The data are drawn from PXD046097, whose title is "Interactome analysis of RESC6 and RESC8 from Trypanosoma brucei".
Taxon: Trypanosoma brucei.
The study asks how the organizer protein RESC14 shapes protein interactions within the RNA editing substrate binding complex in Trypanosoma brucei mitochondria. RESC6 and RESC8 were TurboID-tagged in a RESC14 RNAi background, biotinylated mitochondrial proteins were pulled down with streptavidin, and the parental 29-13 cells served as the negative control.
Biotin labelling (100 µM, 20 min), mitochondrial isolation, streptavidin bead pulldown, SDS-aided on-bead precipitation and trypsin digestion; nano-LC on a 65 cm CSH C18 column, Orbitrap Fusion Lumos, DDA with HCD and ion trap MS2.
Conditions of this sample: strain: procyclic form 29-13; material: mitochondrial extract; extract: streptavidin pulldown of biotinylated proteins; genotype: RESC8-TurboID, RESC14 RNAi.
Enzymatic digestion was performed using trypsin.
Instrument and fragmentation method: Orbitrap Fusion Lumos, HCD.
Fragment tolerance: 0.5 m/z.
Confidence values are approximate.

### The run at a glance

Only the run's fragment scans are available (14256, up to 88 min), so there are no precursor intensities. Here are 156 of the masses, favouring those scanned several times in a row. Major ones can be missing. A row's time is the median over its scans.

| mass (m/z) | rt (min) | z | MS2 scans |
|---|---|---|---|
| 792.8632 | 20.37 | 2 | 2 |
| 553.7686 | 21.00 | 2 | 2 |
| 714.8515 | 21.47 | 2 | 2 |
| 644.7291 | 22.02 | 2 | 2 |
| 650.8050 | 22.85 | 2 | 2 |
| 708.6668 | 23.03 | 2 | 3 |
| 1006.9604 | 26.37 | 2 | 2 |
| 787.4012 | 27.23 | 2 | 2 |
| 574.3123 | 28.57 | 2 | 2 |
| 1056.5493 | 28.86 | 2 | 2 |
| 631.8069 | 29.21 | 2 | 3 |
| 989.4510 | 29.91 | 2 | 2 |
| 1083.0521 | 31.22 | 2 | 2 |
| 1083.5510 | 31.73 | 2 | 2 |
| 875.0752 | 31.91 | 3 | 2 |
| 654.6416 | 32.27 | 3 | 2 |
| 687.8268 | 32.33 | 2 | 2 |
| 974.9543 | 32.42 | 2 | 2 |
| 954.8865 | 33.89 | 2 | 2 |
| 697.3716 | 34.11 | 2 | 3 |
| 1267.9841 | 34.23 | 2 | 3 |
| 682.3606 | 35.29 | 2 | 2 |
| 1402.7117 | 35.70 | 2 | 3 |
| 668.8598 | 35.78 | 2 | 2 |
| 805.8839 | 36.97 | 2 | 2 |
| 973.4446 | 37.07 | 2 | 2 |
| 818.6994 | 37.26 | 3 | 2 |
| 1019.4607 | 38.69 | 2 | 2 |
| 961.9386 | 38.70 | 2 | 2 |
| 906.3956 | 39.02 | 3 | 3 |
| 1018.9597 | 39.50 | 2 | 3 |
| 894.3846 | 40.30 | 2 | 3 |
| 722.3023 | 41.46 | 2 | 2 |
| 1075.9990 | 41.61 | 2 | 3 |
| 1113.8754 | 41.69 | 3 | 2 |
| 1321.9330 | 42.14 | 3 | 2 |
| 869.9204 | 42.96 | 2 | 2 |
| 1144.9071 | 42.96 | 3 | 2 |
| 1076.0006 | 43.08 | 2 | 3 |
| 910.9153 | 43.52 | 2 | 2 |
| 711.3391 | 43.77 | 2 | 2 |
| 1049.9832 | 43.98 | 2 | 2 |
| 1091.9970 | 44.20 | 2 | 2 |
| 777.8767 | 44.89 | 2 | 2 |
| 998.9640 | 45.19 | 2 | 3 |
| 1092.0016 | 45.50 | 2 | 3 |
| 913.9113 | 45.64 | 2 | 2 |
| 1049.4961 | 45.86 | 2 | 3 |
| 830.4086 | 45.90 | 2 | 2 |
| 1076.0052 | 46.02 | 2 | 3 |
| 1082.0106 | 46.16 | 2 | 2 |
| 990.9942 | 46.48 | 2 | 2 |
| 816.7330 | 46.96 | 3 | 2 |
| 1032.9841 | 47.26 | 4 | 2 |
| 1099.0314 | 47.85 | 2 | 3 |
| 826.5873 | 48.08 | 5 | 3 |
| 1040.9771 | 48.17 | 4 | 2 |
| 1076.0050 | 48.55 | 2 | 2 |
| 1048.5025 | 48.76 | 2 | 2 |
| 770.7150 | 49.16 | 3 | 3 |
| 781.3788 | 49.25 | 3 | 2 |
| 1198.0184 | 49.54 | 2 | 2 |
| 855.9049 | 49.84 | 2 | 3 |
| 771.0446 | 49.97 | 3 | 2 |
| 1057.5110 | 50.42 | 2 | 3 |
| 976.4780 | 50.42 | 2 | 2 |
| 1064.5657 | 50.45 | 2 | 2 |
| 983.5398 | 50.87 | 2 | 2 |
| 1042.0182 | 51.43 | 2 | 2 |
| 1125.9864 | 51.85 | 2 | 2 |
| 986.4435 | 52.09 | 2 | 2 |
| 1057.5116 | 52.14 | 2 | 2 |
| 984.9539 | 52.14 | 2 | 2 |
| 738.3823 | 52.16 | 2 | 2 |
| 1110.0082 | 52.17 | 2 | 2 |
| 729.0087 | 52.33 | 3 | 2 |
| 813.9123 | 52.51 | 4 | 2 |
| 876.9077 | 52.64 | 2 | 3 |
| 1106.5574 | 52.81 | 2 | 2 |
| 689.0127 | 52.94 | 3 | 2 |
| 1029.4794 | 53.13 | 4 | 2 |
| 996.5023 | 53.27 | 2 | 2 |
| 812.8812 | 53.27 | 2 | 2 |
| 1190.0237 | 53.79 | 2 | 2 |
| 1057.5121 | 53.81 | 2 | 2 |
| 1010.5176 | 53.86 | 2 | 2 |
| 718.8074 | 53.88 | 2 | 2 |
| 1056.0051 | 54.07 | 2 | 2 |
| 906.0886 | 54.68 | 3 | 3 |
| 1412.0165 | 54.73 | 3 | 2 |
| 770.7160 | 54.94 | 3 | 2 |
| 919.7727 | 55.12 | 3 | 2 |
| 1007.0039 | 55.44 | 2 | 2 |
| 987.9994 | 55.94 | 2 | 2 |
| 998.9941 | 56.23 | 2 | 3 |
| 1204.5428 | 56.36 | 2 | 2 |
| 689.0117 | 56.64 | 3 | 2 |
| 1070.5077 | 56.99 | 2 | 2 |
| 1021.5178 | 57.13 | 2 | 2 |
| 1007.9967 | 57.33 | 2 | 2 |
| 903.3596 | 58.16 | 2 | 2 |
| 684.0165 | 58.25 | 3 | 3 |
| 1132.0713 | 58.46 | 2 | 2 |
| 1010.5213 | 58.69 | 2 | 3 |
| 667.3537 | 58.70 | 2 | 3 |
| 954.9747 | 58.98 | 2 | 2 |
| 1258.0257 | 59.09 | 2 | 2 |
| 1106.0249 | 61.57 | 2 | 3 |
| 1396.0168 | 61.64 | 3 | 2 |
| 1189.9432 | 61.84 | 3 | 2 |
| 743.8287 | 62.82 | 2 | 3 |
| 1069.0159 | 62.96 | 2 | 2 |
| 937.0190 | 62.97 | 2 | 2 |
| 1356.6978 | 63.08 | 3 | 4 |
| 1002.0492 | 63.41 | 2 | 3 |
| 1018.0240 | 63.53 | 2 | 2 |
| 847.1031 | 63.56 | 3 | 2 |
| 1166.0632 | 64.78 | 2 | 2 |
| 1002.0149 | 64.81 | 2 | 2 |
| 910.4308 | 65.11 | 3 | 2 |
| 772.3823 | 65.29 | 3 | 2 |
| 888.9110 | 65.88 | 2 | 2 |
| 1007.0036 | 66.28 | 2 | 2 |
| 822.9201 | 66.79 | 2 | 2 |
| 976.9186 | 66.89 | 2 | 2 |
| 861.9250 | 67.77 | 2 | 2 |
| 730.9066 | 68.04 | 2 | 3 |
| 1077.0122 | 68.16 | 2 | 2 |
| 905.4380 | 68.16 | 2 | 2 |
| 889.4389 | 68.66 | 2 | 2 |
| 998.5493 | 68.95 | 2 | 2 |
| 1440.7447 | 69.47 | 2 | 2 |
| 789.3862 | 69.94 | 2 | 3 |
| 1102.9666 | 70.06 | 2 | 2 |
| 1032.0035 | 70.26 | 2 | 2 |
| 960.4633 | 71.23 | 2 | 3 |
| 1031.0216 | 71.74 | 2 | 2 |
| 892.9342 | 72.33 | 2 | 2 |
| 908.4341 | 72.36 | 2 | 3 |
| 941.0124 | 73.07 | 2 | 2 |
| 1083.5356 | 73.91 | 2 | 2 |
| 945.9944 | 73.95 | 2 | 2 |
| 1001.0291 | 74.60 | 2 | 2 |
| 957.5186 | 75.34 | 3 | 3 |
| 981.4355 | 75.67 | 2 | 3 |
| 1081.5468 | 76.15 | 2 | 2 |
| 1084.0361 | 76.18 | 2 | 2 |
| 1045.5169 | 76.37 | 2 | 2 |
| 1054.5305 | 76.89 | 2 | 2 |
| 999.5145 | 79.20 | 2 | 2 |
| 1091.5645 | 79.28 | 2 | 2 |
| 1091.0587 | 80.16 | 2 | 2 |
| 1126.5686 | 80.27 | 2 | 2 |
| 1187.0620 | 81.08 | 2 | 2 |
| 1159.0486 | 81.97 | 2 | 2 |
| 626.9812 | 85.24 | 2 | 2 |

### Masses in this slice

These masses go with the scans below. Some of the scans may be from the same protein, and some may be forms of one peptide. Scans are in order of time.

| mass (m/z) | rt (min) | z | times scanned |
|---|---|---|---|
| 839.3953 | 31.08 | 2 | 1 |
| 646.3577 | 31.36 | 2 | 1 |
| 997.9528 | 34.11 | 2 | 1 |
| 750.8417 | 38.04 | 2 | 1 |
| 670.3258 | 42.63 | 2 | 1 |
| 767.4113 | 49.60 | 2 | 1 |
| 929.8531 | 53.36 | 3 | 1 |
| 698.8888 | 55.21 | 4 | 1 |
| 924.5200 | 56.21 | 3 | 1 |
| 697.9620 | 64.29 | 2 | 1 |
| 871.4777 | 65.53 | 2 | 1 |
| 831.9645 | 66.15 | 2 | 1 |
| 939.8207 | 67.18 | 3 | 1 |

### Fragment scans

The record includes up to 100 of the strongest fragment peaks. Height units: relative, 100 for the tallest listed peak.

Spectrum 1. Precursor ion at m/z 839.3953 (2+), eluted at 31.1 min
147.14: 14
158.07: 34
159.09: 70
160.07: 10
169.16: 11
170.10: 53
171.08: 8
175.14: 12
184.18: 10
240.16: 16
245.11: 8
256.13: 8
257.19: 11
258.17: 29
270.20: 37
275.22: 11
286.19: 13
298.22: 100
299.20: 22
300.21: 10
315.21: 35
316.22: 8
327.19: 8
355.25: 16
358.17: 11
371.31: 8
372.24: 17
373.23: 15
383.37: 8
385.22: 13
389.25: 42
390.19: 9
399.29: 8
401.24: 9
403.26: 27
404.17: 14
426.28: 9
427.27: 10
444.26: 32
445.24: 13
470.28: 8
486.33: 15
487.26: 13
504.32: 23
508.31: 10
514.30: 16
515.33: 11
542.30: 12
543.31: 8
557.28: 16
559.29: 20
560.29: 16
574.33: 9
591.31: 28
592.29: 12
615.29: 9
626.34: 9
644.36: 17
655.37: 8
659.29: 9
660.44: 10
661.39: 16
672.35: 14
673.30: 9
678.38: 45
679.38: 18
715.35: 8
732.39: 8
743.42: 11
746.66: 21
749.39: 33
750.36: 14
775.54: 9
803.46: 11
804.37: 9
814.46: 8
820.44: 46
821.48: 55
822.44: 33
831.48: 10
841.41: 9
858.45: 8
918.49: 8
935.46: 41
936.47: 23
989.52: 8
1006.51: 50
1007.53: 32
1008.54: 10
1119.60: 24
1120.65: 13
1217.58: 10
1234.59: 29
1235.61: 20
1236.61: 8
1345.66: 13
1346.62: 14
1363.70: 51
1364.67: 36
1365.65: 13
Fragment ions:
mz,ion
298.22,b2-NH3
1363.70,y13
1006.51,y10
820.44,y8
678.38,y6
389.25,y3
935.46,y9
1364.67,y13 M+1
315.21,b2
749.39,y7
1007.53,y10 M+1
444.26,b3
1234.59,y12
258.17,y2-NH3
591.31,y5
1119.60,y11
936.47,y9 M+1
504.32,y4
1235.61,y12 M+1
559.29,b4
679.38,y6 M+1
372.24,y3-NH3
644.36,a5
672.35,b5
1346.62,y13-NH3
147.14,y1
750.36,y7 M+1
1120.65,y11 M+1
1345.66,y13-H2O
542.30,b4-NH3
592.29,y5 M+1
257.19,y2-H2O
743.42,b6
275.22,y2
427.27,b3-NH3
1217.58,y12-NH3
390.19,y3 M+1
574.33,y5-NH3
841.41,b7-NH3
426.28,b3-H2O
732.39,y7-NH3
655.37,b5-NH3
715.35,a6
858.45,b7
918.49,y9-NH3
371.31,y3-H2O
Assignment: WKEDLADAASSDNQK
Assignment confidence: very strong
Source protein: ATP synthase subunit gamma, mitochondrial (ATPF1G, A0A161CFW5)

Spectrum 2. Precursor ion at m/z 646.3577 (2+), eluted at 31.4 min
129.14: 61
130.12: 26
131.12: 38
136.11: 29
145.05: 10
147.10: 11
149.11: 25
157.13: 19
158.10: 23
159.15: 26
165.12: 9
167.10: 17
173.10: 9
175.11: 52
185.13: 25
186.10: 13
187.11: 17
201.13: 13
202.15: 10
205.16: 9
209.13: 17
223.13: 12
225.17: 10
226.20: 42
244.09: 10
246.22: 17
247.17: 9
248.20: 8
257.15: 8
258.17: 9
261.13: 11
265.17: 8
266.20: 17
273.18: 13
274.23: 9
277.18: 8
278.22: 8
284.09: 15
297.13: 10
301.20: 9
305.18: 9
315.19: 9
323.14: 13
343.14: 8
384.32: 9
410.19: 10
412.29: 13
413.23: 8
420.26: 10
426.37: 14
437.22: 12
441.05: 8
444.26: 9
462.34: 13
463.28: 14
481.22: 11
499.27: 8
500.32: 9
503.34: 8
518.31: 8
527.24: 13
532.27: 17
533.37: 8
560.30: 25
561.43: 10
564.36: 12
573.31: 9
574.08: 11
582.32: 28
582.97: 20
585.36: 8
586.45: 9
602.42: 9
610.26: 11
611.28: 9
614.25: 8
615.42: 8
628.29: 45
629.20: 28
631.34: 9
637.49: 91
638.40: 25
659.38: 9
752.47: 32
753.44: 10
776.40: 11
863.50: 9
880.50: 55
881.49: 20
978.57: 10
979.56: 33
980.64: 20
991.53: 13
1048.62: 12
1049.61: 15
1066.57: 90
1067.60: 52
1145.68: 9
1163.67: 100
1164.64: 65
Fragment ions:
mz,ion
1163.67,y10
1066.57,y9
1164.64,y10 M+1
880.50,y7
175.11,y1
1067.60,y9 M+1
226.20,b2
979.56,y8
752.47,y6
136.11,Imm-Y
582.32,y10(2+)
158.10,y1-NH3
980.64,y8 M+1
881.49,y7 M+1
157.13,y1-H2O
209.13,b2-NH3
1049.61,y9-NH3
412.29,b4
1048.62,y9-H2O
437.22,y3
420.26,y3-NH3
753.44,y6 M+1
274.23,y2
1145.68,y10-H2O
863.50,y7-NH3
384.32,a4
257.15,y2-NH3
Assignment: KPSVQDSIYVR
Assignment confidence: very strong
Source protein: Uncharacterized protein (Tb11.01.3490, Q383B8)

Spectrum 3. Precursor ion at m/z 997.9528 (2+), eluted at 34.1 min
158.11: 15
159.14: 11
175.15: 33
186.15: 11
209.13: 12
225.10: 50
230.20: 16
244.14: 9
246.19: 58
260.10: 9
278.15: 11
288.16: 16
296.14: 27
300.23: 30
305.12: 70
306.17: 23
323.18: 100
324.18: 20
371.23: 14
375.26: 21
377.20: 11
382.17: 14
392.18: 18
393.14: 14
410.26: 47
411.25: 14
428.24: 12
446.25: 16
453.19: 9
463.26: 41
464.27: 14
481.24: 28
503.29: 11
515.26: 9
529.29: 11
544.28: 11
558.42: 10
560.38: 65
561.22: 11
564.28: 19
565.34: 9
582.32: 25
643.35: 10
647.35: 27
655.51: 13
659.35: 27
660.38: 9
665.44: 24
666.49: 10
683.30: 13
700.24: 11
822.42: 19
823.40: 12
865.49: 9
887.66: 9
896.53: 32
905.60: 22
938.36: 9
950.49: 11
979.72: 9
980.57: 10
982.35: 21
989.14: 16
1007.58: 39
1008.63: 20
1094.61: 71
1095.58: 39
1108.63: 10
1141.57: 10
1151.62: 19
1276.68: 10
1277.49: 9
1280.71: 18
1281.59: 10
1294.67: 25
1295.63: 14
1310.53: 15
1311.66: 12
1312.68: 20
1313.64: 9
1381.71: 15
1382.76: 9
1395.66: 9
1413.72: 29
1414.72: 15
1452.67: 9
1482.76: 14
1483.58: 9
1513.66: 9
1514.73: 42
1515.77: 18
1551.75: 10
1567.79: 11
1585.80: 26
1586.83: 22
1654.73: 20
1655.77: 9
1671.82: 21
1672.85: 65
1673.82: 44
Fragment ions: no assignments
Assignment: no peptide assigned

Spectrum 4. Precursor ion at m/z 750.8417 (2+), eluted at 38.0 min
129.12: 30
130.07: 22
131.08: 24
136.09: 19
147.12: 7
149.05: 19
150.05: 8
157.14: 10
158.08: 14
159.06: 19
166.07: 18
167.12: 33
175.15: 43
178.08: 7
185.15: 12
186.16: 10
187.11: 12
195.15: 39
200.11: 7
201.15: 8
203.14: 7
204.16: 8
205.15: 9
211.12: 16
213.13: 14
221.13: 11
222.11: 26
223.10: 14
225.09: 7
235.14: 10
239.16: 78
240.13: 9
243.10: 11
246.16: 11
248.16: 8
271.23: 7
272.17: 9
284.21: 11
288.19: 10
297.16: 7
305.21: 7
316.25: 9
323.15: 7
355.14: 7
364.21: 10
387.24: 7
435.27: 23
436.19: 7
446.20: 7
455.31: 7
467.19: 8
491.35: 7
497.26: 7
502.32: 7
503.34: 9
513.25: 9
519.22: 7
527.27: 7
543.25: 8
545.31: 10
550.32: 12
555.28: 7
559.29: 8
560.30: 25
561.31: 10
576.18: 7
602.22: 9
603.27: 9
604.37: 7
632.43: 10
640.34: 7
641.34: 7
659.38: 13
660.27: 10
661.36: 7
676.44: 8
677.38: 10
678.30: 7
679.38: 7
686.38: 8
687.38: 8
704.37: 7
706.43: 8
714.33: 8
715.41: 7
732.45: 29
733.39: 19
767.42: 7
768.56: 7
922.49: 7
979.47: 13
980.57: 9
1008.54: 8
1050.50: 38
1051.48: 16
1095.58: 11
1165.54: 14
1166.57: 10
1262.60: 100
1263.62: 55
Fragment ions:
mz,ion
1262.60,y12
239.16,b2
1263.62,y12 M+1
175.15,y1
1050.50,y10
435.27,y3
1051.48,y10 M+1
211.12,a2
158.08,y1-NH3
1165.54,y11
979.47,y9
550.32,y4
221.13,b2-H2O
157.14,y1-H2O
1166.57,y11 M+1
288.19,y2
980.57,y9 M+1
922.49,y8
679.38,y5
436.19,y3 M+1
271.23,y2-NH3
Assignment: THPDAGGDAEDFLR
Assignment confidence: very strong
Source protein: J domain-containing protein (Tb11.02.2460, Q385T3)

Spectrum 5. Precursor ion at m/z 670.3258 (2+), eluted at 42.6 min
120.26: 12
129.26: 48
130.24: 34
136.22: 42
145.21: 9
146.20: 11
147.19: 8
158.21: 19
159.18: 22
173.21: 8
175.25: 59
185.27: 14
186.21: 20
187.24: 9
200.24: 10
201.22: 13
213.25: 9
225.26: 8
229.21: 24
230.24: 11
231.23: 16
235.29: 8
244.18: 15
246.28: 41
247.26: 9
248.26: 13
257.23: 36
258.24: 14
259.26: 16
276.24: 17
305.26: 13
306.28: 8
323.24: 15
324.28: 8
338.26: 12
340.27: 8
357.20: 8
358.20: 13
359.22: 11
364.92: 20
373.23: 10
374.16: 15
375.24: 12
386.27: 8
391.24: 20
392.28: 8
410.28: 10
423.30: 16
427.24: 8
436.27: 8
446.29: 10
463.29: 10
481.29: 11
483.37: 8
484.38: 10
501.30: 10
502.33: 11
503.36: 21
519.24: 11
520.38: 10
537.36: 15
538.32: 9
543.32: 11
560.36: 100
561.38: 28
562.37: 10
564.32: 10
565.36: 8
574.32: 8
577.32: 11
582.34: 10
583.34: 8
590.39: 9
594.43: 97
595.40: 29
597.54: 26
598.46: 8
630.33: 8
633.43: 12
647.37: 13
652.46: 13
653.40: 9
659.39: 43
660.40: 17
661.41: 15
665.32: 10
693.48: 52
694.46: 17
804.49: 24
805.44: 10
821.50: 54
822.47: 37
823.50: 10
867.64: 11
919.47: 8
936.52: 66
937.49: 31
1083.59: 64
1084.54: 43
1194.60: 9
Fragment ions:
mz,ion
594.43,y5
936.52,y8
1083.59,y9
175.25,y1
821.50,y7
693.48,y6
129.26,b2
1084.54,y9 M+1
822.47,y7 M+1
257.23,b3
937.49,y8 M+1
595.40,y5 M+1
229.21,a3
804.49,y7-NH3
158.21,y1-NH3
694.46,y6 M+1
276.24,y2
423.30,y3
259.26,y2-NH3
537.36,y4
647.37,b6
120.26,Imm-F
519.24,b5
502.33,b5-NH3
577.32,y5-NH3
805.44,y7-NH3 M+1
501.30,b5-H2O
630.33,b6-NH3
386.27,b4-H2O
Assignment: GAQFDQVGNFTR
Assignment confidence: very strong
Source protein: Uncharacterized protein (Tb11.01.3490, Q383B8)

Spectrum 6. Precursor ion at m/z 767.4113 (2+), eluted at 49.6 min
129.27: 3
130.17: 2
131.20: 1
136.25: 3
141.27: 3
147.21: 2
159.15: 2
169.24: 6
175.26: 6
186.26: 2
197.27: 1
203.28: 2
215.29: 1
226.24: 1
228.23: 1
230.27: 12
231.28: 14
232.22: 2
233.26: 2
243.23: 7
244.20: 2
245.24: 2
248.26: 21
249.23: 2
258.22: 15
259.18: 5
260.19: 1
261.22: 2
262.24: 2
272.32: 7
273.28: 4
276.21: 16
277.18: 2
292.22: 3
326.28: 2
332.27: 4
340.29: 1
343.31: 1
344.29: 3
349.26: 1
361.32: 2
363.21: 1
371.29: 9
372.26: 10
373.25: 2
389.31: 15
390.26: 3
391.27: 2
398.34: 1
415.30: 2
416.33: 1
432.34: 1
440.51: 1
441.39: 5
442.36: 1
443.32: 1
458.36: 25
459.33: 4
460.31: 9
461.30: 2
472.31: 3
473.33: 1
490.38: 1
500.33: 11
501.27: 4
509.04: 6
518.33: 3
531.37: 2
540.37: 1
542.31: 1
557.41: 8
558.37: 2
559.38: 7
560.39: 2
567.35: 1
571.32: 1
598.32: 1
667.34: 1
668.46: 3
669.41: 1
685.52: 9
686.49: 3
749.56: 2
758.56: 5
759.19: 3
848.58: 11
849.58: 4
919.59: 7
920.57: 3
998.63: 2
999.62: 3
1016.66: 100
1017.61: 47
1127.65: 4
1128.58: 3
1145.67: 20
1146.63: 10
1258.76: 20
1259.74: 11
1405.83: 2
Fragment ions:
mz,ion
1016.66,y9
1017.61,y9 M+1
458.36,y4
248.26,a2
1145.67,y10
1258.76,y11
276.21,b2
258.22,b2-H2O
389.31,b3
848.58,y7
1259.74,y11 M+1
500.33,b4-H2O
372.26,b3-NH3
1146.63,y10 M+1
371.29,b3-H2O
460.31,y8(2+)
685.52,y6
557.41,y5
919.59,y8
175.26,y1
509.04,y9(2+)
441.39,y4-NH3
758.56,prec-H2O(2+)
459.33,y4 M+1
1127.65,y10-H2O
136.25,Imm-Y
344.29,y3-NH3
390.26,b3 M+1
999.62,y9-NH3
920.57,y8 M+1
518.33,b4
262.24,y2
558.37,y5 M+1
373.25,b3-NH3 M+1
442.36,y4-NH3 M+1
Assignment: QFLEPAYQVPVSR
Assignment confidence: very strong
Source protein: Paraflagellar rod protein (Tb03.5L5.480, Q580U4)

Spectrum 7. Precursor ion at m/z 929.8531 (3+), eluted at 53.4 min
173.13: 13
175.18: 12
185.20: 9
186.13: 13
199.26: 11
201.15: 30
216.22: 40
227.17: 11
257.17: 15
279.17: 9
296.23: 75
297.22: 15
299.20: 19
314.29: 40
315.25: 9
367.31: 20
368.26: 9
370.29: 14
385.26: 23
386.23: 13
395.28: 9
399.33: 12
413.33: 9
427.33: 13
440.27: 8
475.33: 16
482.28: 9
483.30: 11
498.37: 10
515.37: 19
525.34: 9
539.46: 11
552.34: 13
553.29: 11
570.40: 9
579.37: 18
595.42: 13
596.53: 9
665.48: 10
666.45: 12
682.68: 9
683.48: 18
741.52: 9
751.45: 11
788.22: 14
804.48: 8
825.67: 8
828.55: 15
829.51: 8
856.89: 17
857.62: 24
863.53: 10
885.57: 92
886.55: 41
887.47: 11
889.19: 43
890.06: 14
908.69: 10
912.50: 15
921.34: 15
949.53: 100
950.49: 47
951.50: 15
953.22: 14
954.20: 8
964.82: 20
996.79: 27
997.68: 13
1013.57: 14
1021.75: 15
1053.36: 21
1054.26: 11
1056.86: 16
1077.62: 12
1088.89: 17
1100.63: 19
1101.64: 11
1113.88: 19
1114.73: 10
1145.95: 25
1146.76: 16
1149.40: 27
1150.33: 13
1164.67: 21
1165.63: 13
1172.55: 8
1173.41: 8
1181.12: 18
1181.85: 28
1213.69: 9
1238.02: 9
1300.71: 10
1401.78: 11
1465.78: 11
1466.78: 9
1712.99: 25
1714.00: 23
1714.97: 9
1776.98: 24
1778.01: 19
Fragment ions:
mz,ion
949.53,y9
296.23,b3-H2O
950.49,y9 M+1
889.19,y17(2+)
314.29,b3
201.15,b2
996.79,y19(2+)
1145.95,y22(2+)
1776.98,y17
1164.67,y11
1053.36,y20(2+)
1778.01,y17 M+1
579.37,y5
683.48,b7
1181.12,y23(2+)
1088.89,y21(2+)
475.33,y9(2+)
953.22,y18(2+)
595.42,b6-NH3
173.13,a2
427.33,b4
1165.63,y11 M+1
666.45,b7-NH3
175.18,y1
1077.62,y10
539.46,y10(2+)
751.45,y7
1465.78,y14
863.53,y25(3+)
498.37,b5
665.48,b7-H2O
1238.02,y24(2+)
1466.78,y14 M+1
Assignment: LSLLANALSKPTLTSLSKPTGDM[+15.9949]VASR
Assignment confidence: very strong
Source protein: Gim5B protein (Tb09.211.2740, Q38DN0)

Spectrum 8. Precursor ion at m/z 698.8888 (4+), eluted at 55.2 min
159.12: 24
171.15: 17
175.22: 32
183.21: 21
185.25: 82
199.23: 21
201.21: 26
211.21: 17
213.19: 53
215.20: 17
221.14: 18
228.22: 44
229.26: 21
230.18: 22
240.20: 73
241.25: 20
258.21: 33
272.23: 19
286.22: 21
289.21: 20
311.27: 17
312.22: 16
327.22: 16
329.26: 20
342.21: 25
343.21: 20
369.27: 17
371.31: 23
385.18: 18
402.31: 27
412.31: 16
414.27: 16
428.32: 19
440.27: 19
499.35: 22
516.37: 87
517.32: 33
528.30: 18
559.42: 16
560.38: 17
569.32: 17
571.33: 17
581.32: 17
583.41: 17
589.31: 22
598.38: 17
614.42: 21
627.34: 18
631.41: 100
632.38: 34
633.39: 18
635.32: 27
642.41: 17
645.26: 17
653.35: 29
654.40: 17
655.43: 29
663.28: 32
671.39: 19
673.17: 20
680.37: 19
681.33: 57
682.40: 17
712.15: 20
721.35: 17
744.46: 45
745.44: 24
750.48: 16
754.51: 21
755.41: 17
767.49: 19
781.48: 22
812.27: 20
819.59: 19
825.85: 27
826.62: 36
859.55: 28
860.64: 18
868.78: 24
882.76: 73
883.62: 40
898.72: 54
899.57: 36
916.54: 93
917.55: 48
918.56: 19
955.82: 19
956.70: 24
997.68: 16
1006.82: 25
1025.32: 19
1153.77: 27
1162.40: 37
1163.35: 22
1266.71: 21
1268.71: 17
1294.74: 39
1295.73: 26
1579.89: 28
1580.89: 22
Fragment ions:
mz,ion
631.41,y5
916.54,y8
516.37,y4
185.25,a2
882.76,b16(2+)
898.72,y16(2+)
213.19,b2
917.55,y8 M+1
744.46,y6
1162.40,y21(2+)
632.38,y5 M+1
517.32,y4 M+1
175.22,y1
859.55,y7
402.31,y3
342.21,b3
1006.82,y18(2+)
745.44,y6 M+1
781.48,b7
499.35,y4-NH3 or b9(2+)
1266.71,b12-H2O
289.21,y2
712.15,b13-H2O(2+)
1025.32,b19(2+)
819.59,y14(2+)
272.23,y2-NH3
860.64,y7 M+1
997.68,b9
Assignment: VLEKPTLTDGTERPLLIGDLDNLNR
Assignment confidence: very strong
Source protein: J domain-containing protein (Tb11.02.2460, Q385T3)

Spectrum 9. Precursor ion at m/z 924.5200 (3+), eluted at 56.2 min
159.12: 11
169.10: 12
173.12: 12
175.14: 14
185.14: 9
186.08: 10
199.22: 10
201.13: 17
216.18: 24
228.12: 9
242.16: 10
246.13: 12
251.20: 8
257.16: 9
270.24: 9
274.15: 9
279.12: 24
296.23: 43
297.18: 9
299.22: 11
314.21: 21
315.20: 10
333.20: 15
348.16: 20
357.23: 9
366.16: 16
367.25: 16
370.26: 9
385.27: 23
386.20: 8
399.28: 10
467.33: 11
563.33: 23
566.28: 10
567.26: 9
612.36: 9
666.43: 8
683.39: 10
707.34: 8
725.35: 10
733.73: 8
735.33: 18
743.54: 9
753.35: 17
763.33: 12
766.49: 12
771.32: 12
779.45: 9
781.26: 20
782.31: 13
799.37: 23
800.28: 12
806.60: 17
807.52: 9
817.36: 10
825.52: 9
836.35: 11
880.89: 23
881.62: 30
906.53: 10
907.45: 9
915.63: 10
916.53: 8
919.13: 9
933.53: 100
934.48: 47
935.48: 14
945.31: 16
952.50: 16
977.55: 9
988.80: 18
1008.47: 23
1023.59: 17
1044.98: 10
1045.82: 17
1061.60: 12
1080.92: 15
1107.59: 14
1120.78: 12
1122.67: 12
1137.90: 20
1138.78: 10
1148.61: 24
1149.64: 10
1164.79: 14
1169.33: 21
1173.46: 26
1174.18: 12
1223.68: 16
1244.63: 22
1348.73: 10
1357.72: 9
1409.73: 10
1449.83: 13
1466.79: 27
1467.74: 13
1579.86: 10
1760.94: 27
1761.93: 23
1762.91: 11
Relative to scan 7, the neutral mass is about 16.00 Da lighter. Shared peaks include that scan's b2, b3, b7 and y1. Shifted by that mass, divided by the ion's charge: that scan's y5 to 563.33, y7 to 735.33, y9 to 933.53, y9(2+) to 467.33, y10 to 1061.60.
Fragment ions:
mz,ion
933.53,y9
934.48,y9 M+1
296.23,b3-H2O
1760.94,y17
1173.46,y23(2+)
1148.61,y11
563.33,y5
1761.93,y17 M+1
1244.63,y12-NH3
314.21,b3
1137.90,y22(2+)
735.33,y7
988.80,y19(2+)
201.13,b2
945.31,y18(2+)
333.20,y3
1080.92,y21(2+)
175.14,y1
1449.83,y14
1061.60,y10
173.12,a2
467.33,y9(2+)
836.35,y8
725.35,y14(2+)
683.39,b7
1149.64,y11 M+1
1348.73,y13
612.36,b6
779.45,b8-NH3
Assignment: LSLLANALSKPTLTSLSKPTGDMVASR
Assignment confidence: very strong
Source protein: Gim5B protein (Tb09.211.2740, Q38DN0)

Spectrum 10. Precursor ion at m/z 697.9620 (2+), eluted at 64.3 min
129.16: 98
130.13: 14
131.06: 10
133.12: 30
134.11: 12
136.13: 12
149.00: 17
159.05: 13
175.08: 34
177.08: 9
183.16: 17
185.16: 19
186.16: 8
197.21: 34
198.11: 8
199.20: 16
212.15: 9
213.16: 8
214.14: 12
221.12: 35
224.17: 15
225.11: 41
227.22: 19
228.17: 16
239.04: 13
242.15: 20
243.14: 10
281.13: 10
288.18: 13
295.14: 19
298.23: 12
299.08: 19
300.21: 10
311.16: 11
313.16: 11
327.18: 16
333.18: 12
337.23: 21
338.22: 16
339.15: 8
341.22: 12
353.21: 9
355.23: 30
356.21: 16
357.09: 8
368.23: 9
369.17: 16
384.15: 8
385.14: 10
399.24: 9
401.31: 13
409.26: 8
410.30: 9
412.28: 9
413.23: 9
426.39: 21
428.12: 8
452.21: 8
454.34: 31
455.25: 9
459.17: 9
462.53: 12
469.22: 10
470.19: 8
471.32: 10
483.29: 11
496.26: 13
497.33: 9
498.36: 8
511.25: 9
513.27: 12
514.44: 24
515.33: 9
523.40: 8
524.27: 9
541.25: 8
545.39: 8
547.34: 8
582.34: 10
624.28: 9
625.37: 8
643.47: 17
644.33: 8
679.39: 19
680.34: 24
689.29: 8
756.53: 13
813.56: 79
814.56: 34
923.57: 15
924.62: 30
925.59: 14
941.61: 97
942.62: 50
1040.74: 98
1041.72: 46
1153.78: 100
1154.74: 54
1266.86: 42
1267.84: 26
Fragment ions:
mz,ion
1153.78,y10
1040.74,y9
941.61,y8
813.56,y7
1154.74,y10 M+1
942.62,y8 M+1
1041.72,y9 M+1
1266.86,y11
225.11,b2-NH3
814.56,y7 M+1
175.08,y1
454.34,b4
355.23,b3
924.62,y8-NH3
1267.84,y11 M+1
514.44,y4
337.23,b3-H2O
426.39,a4
242.15,b2
643.47,y5
923.57,y8-H2O
224.17,b2-H2O
925.59,y8-NH3 M+1
288.18,y2
756.53,y6
401.31,y3
214.14,a2
471.32,y8(2+)
582.34,b5
515.33,y4 M+1
455.25,b4 M+1
644.33,y5 M+1
545.39,b10-H2O(2+)
Assignment: KLLVQGLEIILR
Assignment confidence: very strong
Source protein: Paraflagellar rod protein (Tb03.5L5.480, Q580U4)

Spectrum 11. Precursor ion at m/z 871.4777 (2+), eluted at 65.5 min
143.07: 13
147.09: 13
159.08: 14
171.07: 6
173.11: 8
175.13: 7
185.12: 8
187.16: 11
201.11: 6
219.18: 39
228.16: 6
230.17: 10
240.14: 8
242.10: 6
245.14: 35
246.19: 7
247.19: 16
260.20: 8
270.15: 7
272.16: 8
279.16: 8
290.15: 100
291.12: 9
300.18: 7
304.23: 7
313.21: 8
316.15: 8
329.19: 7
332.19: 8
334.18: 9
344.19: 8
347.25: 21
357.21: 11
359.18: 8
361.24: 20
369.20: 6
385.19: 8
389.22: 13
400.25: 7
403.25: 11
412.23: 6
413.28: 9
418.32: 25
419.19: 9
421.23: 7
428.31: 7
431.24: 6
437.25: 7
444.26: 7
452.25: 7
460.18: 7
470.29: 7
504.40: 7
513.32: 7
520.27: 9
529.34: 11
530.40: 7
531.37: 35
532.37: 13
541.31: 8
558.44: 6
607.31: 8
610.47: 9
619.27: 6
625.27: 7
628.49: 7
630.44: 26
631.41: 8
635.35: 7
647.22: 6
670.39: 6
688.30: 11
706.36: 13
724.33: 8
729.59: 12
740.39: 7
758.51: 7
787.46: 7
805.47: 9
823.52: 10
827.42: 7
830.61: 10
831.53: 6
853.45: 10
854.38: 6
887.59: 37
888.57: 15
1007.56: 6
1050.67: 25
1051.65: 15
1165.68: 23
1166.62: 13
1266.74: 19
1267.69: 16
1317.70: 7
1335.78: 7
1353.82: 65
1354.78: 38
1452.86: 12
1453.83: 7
Fragment ions:
mz,ion
290.15,b3
1353.82,y13
1354.78,y13 M+1
887.59,y9
531.37,y5
630.44,y6
1050.67,y10
418.32,y4
1165.68,y11
347.25,y3
361.24,a4
1266.74,y12
1267.69,y12 M+1
1051.65,y10 M+1
888.57,y9 M+1
1166.62,y11 M+1
143.07,b2
389.22,b4
147.09,y1
532.37,y5 M+1
729.59,y7
1452.86,y14
830.61,y8
419.19,y4 M+1
272.16,b3-H2O
631.41,y6 M+1
260.20,y2
1453.83,y14 M+1
1335.78,y13-H2O
329.19,y3-H2O
513.32,y5-H2O
400.25,y4-H2O
444.26,y9(2+)
831.53,y8 M+1
Assignment: AAFVSTDYGTVVLASLK
Assignment confidence: very strong
Source protein: Uncharacterized protein (Tb11.01.5480, Q382E6)

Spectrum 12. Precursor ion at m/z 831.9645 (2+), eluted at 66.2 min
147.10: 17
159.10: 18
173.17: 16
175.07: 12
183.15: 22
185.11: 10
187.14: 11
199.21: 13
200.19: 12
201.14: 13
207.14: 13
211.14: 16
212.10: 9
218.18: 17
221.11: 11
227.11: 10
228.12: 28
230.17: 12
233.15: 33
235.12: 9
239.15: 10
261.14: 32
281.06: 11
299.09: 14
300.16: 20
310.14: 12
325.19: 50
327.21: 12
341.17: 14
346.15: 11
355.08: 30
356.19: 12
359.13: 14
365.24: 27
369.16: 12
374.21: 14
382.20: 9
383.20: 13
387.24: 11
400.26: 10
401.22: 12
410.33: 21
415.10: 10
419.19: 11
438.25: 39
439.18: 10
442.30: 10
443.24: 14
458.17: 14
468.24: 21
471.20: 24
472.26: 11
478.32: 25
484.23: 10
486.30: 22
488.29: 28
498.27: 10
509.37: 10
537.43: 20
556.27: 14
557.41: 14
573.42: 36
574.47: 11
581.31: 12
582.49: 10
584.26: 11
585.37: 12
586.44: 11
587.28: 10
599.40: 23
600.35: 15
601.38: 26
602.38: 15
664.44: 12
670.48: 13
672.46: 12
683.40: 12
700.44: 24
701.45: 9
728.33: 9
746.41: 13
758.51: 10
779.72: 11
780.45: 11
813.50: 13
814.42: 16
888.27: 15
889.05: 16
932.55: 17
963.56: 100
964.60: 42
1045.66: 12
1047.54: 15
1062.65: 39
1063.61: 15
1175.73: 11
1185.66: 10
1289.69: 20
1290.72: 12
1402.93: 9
Fragment ions:
mz,ion
963.56,y9
964.60,y9 M+1
1062.65,y10
573.42,a5
233.15,a2
261.14,b2
488.29,b4
365.24,y3
601.38,b5
478.32,y4
700.44,b6
471.20,b4-NH3
1289.69,y12
147.10,y1
218.18,y2
1063.61,y10 M+1
374.21,b3
201.14,y2-NH3
664.44,y6
672.46,a6
1290.72,y12 M+1
683.40,b6-NH3
1175.73,y11
780.45,b7-NH3
584.26,b5-NH3
346.15,a3
1185.66,b11
1402.93,y13
701.45,b6 M+1
Assignment: YPLNIVPSDSVLFAK
Assignment confidence: very strong
Source protein: Uncharacterized protein (Tb10.6k15.2510, Q38AG1)

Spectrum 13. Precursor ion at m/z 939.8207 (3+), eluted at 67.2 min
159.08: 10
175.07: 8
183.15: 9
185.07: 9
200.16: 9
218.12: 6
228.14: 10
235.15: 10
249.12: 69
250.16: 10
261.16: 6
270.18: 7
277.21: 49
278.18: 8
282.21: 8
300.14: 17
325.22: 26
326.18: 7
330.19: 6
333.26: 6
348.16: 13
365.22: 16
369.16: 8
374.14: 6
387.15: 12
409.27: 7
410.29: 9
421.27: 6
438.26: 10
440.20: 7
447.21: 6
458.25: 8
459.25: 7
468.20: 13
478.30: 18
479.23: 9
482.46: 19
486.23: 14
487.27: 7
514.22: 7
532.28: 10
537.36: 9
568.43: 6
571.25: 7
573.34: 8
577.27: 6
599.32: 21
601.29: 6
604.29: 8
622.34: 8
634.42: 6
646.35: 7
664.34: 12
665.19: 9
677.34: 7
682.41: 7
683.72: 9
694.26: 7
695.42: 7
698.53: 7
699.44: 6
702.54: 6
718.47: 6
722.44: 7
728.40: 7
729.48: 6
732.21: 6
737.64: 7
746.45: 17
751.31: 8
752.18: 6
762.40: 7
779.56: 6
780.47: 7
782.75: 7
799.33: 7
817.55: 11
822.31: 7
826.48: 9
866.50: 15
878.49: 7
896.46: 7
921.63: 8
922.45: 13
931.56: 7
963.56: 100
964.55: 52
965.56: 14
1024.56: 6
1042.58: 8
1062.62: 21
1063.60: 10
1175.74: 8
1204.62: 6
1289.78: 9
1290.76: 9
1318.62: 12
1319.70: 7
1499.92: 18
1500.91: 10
Relative to scan 12, the neutral mass is about 1154.53 Da heavier. The peaks in common include that scan's y3, y4, y6, y9, y10, y11 and y12.
Fragment ions:
mz,ion
963.56,y9
249.12,a2
964.55,y9 M+1
277.21,b2
1062.62,y10
482.46,y9(2+)
478.30,y4
1499.92,y14
365.22,y3
866.50,y8
348.16,b3
922.45,b8-H2O
1318.62,b11
664.34,y6
1063.60,y10 M+1
532.28,b5-H2O
1500.91,y14 M+1
826.48,b7
183.15,y3(2+)
200.16,y2-H2O
1289.78,y12
1175.74,y11
646.35,y6-H2O
762.40,y7-NH3
878.49,b15(2+)
1319.70,b11 M+1
779.56,y7
577.27,y5
330.19,b3-H2O
Assignment: LYASDFENSKYPLNIVPSDSVLFAK
Assignment confidence: very strong
Source protein: Uncharacterized protein (Tb10.6k15.2510, Q38AG1)

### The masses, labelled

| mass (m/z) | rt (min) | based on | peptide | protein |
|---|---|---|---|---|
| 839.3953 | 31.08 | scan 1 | WKEDLADAASSDNQK | ATPF1G |
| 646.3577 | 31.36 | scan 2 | KPSVQDSIYVR | Uncharacterized protein (Q383B8) |
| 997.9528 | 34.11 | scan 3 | no label | - |
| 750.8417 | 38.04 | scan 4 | THPDAGGDAEDFLR | J domain-containing protein (Q385T3) |
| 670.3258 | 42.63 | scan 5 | GAQFDQVGNFTR | Uncharacterized protein (Q383B8) |
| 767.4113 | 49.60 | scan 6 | QFLEPAYQVPVSR | Tb03.5L5.480 |
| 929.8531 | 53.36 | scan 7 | LSLLANALSKPTLTSLSKPTGDM[+15.9949]VASR | Gim5B protein (Q38DN0) |
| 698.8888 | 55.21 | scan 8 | VLEKPTLTDGTERPLLIGDLDNLNR | J domain-containing protein (Q385T3) |
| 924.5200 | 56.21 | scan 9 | LSLLANALSKPTLTSLSKPTGDMVASR | Gim5B protein (Q38DN0) |
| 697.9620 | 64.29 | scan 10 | KLLVQGLEIILR | Tb03.5L5.480 |
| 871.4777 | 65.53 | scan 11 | AAFVSTDYGTVVLASLK | Uncharacterized protein (Q382E6) |
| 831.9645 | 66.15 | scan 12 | YPLNIVPSDSVLFAK | Uncharacterized protein (Q38AG1) |
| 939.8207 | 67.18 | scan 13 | LYASDFENSKYPLNIVPSDSVLFAK | Uncharacterized protein (Q38AG1) |

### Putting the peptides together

- Scans 2 and 5: 2 peptides of Uncharacterized protein (Tb11.01.3490, Q383B8). These scans cover residues 93-104 and 153-163 of its 238 residues.
- Scans 4 and 8: 2 peptides of J domain-containing protein (Tb11.02.2460, Q385T3). These scans cover residues 78-91 and 204-228 of its 443 residues.
- Scans 6 and 10: 2 peptides of Paraflagellar rod protein (Tb03.5L5.480, Q580U4). These scans cover residues 52-64 and 446-457 of its 2128 residues.
- Scans 12 and 13: 2 peptides of Uncharacterized protein (Tb10.6k15.2510, Q38AG1). These scans cover residues 27-51 of its 255 residues.